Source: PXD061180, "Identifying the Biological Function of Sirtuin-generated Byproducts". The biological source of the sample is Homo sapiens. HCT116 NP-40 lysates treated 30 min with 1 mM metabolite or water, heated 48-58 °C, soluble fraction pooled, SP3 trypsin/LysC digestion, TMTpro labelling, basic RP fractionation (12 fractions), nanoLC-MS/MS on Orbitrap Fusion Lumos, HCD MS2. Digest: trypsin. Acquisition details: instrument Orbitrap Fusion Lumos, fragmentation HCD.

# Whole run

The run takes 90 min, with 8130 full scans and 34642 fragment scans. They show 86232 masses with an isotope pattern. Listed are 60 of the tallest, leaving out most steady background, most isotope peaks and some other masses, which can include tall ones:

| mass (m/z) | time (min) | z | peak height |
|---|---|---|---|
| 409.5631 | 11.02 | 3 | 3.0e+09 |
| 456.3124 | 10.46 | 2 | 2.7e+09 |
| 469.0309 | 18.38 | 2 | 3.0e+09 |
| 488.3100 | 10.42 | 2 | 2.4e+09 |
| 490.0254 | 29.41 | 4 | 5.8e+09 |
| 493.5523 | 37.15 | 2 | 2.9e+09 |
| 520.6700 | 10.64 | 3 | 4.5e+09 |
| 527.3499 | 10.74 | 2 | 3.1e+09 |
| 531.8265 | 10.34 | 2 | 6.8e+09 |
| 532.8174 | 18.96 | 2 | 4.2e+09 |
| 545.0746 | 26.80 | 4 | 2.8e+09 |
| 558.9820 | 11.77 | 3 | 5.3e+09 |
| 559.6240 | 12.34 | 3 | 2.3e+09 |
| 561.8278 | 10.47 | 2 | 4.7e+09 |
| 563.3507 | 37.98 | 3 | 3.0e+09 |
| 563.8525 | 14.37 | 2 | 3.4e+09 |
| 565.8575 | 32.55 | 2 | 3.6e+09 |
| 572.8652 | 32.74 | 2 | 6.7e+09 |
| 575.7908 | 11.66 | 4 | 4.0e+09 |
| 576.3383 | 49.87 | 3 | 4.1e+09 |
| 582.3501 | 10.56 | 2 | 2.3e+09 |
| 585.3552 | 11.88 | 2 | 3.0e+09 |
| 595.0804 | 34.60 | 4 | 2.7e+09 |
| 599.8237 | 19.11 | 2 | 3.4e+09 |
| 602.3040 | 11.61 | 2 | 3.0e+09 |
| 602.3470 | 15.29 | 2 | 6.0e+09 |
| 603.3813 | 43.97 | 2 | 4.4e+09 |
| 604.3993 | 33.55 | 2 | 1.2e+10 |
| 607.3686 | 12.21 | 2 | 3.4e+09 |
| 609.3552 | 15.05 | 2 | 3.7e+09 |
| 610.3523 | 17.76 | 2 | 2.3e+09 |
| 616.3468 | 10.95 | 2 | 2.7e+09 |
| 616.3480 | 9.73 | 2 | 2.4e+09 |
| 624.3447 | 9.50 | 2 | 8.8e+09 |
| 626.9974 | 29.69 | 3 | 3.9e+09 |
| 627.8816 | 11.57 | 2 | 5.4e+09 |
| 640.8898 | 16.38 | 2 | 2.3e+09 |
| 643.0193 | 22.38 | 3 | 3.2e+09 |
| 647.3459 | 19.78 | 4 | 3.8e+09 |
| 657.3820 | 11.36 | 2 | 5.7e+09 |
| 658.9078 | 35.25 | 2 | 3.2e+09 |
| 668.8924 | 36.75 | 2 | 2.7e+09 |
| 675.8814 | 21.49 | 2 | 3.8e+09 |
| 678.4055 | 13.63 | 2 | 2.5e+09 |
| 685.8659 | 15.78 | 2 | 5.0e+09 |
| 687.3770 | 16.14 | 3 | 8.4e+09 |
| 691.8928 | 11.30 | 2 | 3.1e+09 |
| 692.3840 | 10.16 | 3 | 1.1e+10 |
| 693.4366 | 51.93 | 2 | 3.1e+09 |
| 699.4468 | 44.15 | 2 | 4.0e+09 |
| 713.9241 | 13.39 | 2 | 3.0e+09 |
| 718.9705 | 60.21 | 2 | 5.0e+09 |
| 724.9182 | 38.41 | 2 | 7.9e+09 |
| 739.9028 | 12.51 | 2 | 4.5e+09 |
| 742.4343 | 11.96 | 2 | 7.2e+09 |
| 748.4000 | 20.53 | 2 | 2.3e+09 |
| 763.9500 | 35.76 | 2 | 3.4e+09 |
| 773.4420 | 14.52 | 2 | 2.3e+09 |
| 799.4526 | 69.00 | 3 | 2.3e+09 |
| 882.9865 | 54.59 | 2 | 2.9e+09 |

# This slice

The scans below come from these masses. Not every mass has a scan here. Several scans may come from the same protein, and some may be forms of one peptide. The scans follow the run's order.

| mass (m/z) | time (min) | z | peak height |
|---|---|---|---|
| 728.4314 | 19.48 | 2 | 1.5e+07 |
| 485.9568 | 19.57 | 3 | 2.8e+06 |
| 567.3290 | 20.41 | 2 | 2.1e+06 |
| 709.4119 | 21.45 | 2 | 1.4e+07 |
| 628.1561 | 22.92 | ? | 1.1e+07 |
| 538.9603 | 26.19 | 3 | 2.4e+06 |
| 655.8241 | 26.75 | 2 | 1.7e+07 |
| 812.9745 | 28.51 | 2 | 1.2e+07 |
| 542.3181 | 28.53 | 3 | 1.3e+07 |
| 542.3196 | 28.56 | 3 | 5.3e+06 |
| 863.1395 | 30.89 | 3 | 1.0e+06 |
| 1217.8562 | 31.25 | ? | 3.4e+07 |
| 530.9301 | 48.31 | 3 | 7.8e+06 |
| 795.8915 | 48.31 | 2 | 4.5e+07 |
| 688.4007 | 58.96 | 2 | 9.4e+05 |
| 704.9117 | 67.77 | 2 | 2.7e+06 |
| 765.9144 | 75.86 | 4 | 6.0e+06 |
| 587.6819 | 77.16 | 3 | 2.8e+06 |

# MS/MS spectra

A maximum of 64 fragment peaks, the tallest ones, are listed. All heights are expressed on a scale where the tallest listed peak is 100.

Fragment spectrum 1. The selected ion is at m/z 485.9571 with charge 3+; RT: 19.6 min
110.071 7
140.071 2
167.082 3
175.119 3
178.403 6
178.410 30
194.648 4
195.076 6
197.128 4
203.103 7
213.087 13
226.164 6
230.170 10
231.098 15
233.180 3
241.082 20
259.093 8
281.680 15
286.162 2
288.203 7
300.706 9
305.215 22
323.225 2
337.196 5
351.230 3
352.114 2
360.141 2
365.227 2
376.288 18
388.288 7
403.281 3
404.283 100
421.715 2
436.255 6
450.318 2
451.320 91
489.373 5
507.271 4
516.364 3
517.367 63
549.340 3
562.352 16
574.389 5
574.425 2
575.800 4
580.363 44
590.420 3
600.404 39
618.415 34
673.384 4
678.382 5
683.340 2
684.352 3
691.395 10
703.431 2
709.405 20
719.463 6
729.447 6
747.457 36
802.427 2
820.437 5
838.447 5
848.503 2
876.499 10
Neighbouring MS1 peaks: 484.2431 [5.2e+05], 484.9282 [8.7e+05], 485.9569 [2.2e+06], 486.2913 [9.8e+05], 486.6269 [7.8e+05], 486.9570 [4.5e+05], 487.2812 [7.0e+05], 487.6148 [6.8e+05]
Candidate: [TMTpro]-VITEEEK[TMTpro]
Probability: 0.85
Alternatives: [TMTpro]-VLTEEEK[TMTpro] 0.15
Mass alone cannot separate the I and L versions.
Labelled peaks under the best match: 203.103 internal-TE-28 | 213.087 internal-TE-18 | 226.164 y1^2 | 231.098 internal-TE | 241.082 internal-EE-18 | 259.093 internal-EE | 281.680 y2-18^2 | 305.215 intact tag | 360.141 internal-TEE | 376.288 a1 | 404.283 b1 | 451.320 y1 | 489.373 a2 | 517.367 b2 | 562.352 y2-18 | 580.363 y2 | 590.420 a3 | 600.404 b3-18 | 618.415 b3 | 691.395 y3-18 | 709.405 y3 | 719.463 a4 | 729.447 b4-18 | 747.457 b4 | 820.437 y4-18 | 838.447 y4 | 848.503 a5 | 876.499 b5

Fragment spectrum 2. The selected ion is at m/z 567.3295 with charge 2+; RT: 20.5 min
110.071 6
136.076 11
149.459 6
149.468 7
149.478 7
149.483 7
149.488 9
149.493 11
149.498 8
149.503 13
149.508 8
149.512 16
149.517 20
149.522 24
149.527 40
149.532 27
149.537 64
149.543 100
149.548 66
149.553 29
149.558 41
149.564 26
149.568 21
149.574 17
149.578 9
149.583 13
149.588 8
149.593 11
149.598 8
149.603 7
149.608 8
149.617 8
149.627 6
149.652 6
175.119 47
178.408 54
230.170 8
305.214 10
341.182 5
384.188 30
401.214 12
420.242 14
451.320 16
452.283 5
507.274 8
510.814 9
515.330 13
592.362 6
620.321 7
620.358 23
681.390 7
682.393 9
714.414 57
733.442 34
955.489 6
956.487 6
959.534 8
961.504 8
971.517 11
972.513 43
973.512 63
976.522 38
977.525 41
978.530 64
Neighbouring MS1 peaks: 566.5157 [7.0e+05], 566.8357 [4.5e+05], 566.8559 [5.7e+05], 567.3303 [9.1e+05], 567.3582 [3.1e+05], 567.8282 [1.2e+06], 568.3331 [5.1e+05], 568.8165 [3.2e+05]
Candidate: [TMTpro]-DSILPER
Probability: 0.95
Labelled peaks: 175.119 y1 | 305.214 intact tag | 384.188 y3-17 | 401.214 y3 | 420.242 b1 | 507.274 b2 | 592.362 a3 | 620.358 b3 | 714.414 y6 | 733.442 b4 | 959.534 b6

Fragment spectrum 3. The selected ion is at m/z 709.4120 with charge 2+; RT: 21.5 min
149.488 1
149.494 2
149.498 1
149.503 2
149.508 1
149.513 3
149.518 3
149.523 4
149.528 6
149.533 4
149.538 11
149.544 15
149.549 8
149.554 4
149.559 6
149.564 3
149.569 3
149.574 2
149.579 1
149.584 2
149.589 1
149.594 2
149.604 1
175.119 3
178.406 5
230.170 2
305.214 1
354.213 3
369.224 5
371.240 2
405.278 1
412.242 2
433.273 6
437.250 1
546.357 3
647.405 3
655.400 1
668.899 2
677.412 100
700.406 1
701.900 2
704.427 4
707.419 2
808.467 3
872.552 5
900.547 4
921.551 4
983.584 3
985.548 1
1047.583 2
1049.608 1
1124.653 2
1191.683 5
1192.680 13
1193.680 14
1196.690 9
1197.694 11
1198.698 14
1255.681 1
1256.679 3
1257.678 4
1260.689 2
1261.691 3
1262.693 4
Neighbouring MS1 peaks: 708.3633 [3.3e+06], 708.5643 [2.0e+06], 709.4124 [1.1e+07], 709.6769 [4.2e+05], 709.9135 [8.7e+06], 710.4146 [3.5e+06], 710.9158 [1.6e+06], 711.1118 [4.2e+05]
Candidate: [TMTpro]-QLTGPVM[Oxidation]PVR
Probability: 0.85
Alternatives: something unlisted 0.15
Labelled peaks: 175.119 y1 | 305.214 intact tag | 354.213 y3-17 | 371.240 y3 | 405.278 a1 | 433.273 b1 | 546.357 b2 | 647.405 b3 | 677.412 prec-64^2 | 700.406 prec-18^2 | 704.427 b4 | 707.419 y7-64 | 808.467 y8-64 | 872.552 a6 | 900.547 b6 | 921.551 y9-64 | 983.584 b7-64 | 985.548 y9 | 1047.583 b7

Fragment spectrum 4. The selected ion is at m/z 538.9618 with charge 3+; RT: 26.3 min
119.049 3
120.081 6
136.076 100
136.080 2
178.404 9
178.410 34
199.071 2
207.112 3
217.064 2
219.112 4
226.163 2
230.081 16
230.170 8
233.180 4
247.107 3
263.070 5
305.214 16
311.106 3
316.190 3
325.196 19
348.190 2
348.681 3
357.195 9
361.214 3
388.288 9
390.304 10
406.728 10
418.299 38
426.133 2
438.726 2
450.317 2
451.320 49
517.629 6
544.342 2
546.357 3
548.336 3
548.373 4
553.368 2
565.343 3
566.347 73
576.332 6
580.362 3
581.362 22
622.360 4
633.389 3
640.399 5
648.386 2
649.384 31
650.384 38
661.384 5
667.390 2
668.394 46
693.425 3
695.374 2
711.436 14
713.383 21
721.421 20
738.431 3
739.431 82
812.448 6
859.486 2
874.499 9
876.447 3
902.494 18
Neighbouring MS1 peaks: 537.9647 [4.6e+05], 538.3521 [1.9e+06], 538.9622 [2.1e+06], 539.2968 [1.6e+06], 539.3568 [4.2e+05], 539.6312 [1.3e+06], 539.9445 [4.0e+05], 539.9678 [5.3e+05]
Candidate: [TMTpro]-IYSAYM[Oxidation]DK[TMTpro]
Probability: 0.99
Labelled peaks: 136.076 imm. Y | 226.163 y1^2 | 263.070 internal-M[Oxidation]D | 305.214 intact tag | 311.106 internal-YM[Oxidation] | 325.196 y3-64^2 | 348.190 y3-18^2 | 348.681 y3-17^2 | 357.195 y3^2 | 390.304 a1 | 406.728 y4-64^2 | 418.299 b1 | 426.133 internal-YM[Oxidation]D | 438.726 y4^2 | 451.320 y1 | 517.629 prec-64^3 | 548.336 y2-18 | 553.368 a2 | 566.347 y2 | 581.362 b2 | 640.399 a3 | 649.384 y3-64 | 650.384 b3-18 | 668.394 b3 | 695.374 y3-18 | 711.436 a4 | 713.383 y3 | 721.421 b4-18 | 739.431 b4 | 812.448 y4-64 | 874.499 a5 | 876.447 y4 | 902.494 b5

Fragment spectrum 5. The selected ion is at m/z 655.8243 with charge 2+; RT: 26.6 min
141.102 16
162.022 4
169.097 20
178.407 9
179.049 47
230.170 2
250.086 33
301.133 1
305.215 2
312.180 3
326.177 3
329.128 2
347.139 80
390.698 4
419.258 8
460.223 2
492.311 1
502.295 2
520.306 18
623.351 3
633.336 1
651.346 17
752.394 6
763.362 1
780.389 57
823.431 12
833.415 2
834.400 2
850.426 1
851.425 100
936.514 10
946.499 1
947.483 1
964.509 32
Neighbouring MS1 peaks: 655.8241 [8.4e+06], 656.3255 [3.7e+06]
Candidate: [TMTpro]-NTMEALPAC[Carbamidomethyl]
Probability: 0.99
Labelled peaks: 141.102 internal-PA-28 | 169.097 internal-PA | 179.049 y1 | 250.086 y2 | 305.215 intact tag | 329.128 y3-18 | 347.139 y3 | 419.258 b1 | 460.223 y4 | 492.311 a2 | 502.295 b2-18 | 520.306 b2 | 623.351 a3 | 633.336 b3-18 | 651.346 b3 | 752.394 a4 | 763.362 b4-17 | 780.389 b4 | 823.431 a5 | 833.415 b5-18 | 834.400 b5-17 | 851.425 b5 | 936.514 a6 | 946.499 b6-18 | 947.483 b6-17 | 964.509 b6

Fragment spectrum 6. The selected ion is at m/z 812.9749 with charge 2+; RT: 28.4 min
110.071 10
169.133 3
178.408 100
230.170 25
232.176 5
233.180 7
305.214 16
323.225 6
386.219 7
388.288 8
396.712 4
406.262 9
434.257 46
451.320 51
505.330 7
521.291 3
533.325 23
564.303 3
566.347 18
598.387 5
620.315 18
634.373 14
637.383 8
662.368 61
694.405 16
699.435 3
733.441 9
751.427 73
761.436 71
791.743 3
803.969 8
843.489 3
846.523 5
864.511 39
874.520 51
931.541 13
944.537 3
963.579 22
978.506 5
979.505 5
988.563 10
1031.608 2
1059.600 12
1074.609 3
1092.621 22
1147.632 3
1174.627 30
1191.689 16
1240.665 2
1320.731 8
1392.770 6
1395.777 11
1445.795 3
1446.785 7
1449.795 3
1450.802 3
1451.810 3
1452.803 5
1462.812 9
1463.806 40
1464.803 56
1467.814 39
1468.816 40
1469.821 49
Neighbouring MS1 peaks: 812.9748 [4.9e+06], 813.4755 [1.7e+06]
Candidate: [TMTpro]-EVEVIGGADK[TMTpro]
Probability: 0.99
Labelled peaks: 305.214 intact tag | 406.262 a1 | 434.257 b1 | 451.320 y1 | 505.330 a2 | 533.325 b2 | 566.347 y2 | 634.373 a3 | 637.383 y3 | 662.368 b3 | 694.405 y4 | 733.441 a4 | 751.427 y5 | 761.436 b4 | 803.969 prec-18^2 | 846.523 a5 | 864.511 y6 | 874.520 b5 | 931.541 b6 | 963.579 y7 | 988.563 b7 | 1031.608 a8 | 1059.600 b8 | 1074.609 y8-18 | 1092.621 y8 | 1174.627 b9 | 1191.689 y9

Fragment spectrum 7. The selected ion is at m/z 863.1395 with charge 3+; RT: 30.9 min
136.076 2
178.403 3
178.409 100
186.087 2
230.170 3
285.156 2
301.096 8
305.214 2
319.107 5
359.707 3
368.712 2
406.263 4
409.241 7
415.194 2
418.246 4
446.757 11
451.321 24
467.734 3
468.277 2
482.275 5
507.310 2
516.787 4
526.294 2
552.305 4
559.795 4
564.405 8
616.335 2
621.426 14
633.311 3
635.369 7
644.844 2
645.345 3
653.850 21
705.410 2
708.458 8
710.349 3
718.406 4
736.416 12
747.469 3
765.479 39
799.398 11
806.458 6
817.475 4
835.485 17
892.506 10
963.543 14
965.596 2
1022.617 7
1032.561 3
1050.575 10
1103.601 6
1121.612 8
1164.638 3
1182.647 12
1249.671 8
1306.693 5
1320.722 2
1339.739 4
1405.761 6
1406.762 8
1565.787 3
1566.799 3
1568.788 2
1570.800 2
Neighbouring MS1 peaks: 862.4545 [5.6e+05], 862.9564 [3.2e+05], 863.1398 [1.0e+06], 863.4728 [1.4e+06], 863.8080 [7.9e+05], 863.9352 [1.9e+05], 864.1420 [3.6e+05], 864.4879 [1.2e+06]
Candidate: [TMTpro]-TTQTVGASAQGVC[Carbamidomethyl]GTVGSGIK[TMTpro]
Probability: 0.99
Labelled peaks: 186.087 internal-QG | 285.156 internal-QGV | 301.096 internal-C[Carbamidomethyl]GT-18 | 305.214 intact tag | 319.107 internal-C[Carbamidomethyl]GT | 406.263 b1 | 451.321 y1 | 507.310 b2 | 564.405 y2 | 621.426 y3 | 635.369 b3 | 708.458 y4 | 718.406 b4-18 | 736.416 b4 | 747.469 y5-18 | 765.479 y5 | 817.475 b5-18 | 835.485 b5 | 892.506 b6 | 963.543 b7 | 965.596 y7 | 1022.617 y8 | 1032.561 b8-18 | 1050.575 b8 | 1103.601 b9-18 | 1121.612 b9 | 1164.638 y9-18 | 1182.647 y9 | 1249.671 b10 | 1306.693 b11 | 1320.722 y11-18 | 1405.761 b12 | 1406.762 b12 M+1 | 1565.787 b13 | 1566.799 b13 M+1

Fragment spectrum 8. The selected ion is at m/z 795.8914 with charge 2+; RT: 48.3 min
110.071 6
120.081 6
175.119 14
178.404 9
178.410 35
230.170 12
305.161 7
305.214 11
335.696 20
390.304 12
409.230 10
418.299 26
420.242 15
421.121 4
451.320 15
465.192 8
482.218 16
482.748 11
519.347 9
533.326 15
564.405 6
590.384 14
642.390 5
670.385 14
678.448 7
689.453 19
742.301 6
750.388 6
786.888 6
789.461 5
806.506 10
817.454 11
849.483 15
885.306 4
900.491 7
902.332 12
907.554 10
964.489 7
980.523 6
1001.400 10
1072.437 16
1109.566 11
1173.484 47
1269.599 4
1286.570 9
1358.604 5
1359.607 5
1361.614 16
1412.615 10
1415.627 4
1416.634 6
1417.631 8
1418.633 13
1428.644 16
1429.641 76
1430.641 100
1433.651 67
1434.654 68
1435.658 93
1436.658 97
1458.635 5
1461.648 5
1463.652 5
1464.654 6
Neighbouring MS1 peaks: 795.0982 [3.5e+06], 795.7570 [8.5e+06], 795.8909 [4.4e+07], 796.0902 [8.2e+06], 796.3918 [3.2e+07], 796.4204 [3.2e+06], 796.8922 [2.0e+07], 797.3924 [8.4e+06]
Candidate: [TMTpro]-LTAVC[Carbamidomethyl]MEC[Carbamidomethyl]FR
Probability: 0.99
Labelled peaks: 120.081 imm. F | 175.119 y1 | 305.161 y2-17 | 305.214 intact tag | 390.304 a1 | 418.299 b1 | 421.121 internal-C[Carbamidomethyl]ME | 465.192 y3-17 | 482.218 y3 | 519.347 b2 | 590.384 b3 | 689.453 b4 | 742.301 y5 | 786.888 prec-18^2 | 849.483 b5 | 885.306 y6-17 | 902.332 y6 | 980.523 b6 | 1001.400 y7 | 1072.437 y8 | 1109.566 b7 | 1173.484 y9 | 1269.599 b8

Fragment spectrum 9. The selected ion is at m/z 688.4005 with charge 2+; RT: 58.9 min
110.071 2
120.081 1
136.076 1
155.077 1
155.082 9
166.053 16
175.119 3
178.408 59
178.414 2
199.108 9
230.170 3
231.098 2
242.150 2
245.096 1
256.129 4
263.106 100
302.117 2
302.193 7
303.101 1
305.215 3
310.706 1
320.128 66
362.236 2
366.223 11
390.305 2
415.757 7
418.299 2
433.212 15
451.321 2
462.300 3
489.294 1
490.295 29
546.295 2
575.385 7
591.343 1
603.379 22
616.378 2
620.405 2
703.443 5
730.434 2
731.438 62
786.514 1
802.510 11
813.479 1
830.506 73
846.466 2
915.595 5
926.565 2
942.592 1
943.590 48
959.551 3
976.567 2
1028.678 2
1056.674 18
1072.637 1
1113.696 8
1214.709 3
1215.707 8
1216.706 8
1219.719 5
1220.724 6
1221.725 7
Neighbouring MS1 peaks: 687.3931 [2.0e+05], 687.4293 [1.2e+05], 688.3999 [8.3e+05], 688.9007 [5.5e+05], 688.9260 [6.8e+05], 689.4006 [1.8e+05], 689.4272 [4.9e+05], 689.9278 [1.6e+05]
Candidate: [TMTpro]-GQIQVILGPM[Oxidation]
Probability: 0.99
Labelled peaks: 155.082 internal-GP | 166.053 y1 | 199.108 y2-64 | 242.150 internal-QI | 245.096 y2-18 | 256.129 y3-64 | 263.106 y2 | 302.117 y3-18 | 305.215 intact tag | 320.128 y3 | 362.236 b1 | 433.212 y4 | 462.300 a2 | 490.295 b2 | 546.295 y5 | 575.385 a3 | 603.379 b3 | 703.443 a4 | 731.438 b4 | 802.510 a5 | 813.479 b5-17 | 830.506 b5 | 915.595 a6 | 926.565 b6-17 | 943.590 b6 | 1028.678 a7 | 1056.674 b7 | 1113.696 b8

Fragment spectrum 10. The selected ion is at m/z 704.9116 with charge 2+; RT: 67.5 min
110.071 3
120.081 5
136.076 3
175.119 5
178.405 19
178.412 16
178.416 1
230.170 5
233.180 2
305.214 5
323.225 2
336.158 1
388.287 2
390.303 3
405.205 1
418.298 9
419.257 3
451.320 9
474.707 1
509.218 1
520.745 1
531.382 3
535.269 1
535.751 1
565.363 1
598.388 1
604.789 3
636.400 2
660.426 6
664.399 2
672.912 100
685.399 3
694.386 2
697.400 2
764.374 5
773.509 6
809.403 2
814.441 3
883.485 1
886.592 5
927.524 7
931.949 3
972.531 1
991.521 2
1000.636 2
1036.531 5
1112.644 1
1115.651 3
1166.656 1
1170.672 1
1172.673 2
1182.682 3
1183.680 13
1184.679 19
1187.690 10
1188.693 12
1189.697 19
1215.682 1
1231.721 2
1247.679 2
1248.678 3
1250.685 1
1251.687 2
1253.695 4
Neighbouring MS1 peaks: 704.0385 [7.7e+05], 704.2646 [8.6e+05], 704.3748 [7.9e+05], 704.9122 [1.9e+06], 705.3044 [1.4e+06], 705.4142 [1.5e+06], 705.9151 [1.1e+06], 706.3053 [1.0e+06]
Candidate: [TMTpro]-LIEILNSM[Oxidation]R
Probability: 0.90
Labelled peaks: 175.119 y1 | 305.214 intact tag | 390.303 a1 | 418.298 b1 | 531.382 b2 | 660.426 b3 | 672.912 prec-64^2 | 685.399 y6-64 | 773.509 b4 | 814.441 y7-64 | 886.592 b5 | 927.524 y8-64 | 991.521 y8 | 1000.636 b6

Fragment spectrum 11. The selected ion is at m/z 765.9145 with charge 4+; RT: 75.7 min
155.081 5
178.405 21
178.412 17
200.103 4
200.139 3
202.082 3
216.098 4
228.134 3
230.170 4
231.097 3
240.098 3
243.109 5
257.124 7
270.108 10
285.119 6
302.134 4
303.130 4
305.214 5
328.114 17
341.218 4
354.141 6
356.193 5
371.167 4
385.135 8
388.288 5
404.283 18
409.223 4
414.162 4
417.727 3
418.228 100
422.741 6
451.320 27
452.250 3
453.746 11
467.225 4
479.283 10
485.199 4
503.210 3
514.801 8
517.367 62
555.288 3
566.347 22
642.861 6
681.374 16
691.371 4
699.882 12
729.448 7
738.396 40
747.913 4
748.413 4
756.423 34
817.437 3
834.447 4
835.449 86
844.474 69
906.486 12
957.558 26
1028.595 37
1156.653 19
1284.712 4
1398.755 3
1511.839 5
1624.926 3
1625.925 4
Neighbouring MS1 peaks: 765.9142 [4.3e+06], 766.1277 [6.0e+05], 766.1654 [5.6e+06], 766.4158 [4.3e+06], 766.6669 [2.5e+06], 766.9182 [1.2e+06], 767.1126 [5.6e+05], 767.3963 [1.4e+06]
Candidate: [TMTpro]-VIPDDLAQQNLIVSNTEAPGDDK[TMTpro]
Probability: 0.99
Labelled peaks: 155.081 internal-PG | 200.103 internal-AQ | 200.139 internal-NL-28 | 202.082 internal-SN | 216.098 internal-NT | 228.134 internal-NL | 231.097 internal-TE | 243.109 internal-QN | 257.124 internal-QQ | 270.108 internal-PGD | 285.119 internal-SNT-18 | 302.134 internal-TEA | 303.130 internal-SNT | 305.214 intact tag | 328.114 internal-PDD | 341.218 internal-NLI | 356.193 internal-QNL | 371.167 internal-QQN | 385.135 internal-PGDD | 404.283 b1 | 409.223 y5-18^2 | 418.228 y5^2 | 451.320 y1 | 453.746 y6^2 | 517.367 b2 | 566.347 y2 | 681.374 y3 | 729.448 b4 | 738.396 y4 | 817.437 y5-18 | 835.449 y5 | 844.474 b5 | 906.486 y6 | 957.558 b6 | 1028.595 b7 | 1156.653 b8 | 1284.712 b9 | 1398.755 b10 | 1511.839 b11 | 1624.926 b12 | 1625.925 b12 M+1

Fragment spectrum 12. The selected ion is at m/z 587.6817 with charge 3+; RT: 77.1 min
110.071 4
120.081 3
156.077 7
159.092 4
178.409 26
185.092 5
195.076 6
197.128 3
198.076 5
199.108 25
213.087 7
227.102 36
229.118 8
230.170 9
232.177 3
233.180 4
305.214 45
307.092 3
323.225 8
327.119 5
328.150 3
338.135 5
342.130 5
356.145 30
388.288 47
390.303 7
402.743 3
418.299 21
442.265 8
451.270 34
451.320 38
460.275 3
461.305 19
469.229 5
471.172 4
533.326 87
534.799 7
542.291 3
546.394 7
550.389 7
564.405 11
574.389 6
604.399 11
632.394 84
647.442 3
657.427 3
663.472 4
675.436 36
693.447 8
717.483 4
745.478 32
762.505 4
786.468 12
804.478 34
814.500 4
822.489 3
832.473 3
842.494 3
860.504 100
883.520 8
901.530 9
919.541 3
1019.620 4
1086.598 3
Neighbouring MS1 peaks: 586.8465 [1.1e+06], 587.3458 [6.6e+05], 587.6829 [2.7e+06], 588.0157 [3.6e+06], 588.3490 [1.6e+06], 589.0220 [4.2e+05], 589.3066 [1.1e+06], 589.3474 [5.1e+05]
Candidate: not identified

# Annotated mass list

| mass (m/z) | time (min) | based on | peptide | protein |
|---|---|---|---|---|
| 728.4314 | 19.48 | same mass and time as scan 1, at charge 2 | [TMTpro]-VITEEEK[TMTpro] | RPL13 (or a close relative) |
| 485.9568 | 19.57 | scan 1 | [TMTpro]-VITEEEK[TMTpro] | RPL13 (or a close relative) |
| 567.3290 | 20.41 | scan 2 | [TMTpro]-DSILPER | CTIF |
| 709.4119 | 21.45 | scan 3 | [TMTpro]-QLTGPVM[Oxidation]PVR | RPL13 |
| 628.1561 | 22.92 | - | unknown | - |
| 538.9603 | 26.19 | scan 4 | [TMTpro]-IYSAYM[Oxidation]DK[TMTpro] | LRP8 |
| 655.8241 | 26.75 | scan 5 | [TMTpro]-NTMEALPAC[Carbamidomethyl] | TK1 |
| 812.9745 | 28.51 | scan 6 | [TMTpro]-EVEVIGGADK[TMTpro] | TK1 |
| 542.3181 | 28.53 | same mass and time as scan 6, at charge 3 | [TMTpro]-EVEVIGGADK[TMTpro] | TK1 |
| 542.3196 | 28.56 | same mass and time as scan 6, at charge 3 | [TMTpro]-EVEVIGGADK[TMTpro] | TK1 |
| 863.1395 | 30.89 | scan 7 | [TMTpro]-TTQTVGASAQGVC[Carbamidomethyl]GTVGSGIK[TMTpro] | DSC2 |
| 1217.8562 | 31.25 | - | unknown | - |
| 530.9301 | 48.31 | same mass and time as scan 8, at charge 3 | [TMTpro]-LTAVC[Carbamidomethyl]MEC[Carbamidomethyl]FR | TK1 |
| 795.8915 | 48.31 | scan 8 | [TMTpro]-LTAVC[Carbamidomethyl]MEC[Carbamidomethyl]FR | TK1 |
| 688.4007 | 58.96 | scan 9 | [TMTpro]-GQIQVILGPM[Oxidation] | TK1 |
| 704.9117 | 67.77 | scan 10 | [TMTpro]-LIEILNSM[Oxidation]R | CTIF |
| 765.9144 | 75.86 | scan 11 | [TMTpro]-VIPDDLAQQNLIVSNTEAPGDDK[TMTpro] | DSC2 |
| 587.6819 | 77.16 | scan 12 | unknown | - |

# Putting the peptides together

- Scans 1 and 3: 2 peptides of Large ribosomal subunit protein eL13 (RPL13, P26373). These scans cover residues 149-158 and 168-174 of its 211 residues. 1 of the peptides could also come from a close relative.
- Scans 2 and 10: 2 peptides of CBP80/20-dependent translation initiation factor (CTIF, O43310). These scans cover residues 327-333 and 375-383 of its 598 residues.
- Scans 5, 6, 8 and 9: 4 peptides of Thymidine kinase, cytosolic (TK1, P04183). These scans cover residues 19-28, 71-79, 149-158 and 171-180 of its 234 residues.
- Scans 7 and 11: 2 peptides of Desmocollin-2 (DSC2, Q02487). These scans cover residues 727-749 and 757-777 of its 901 residues.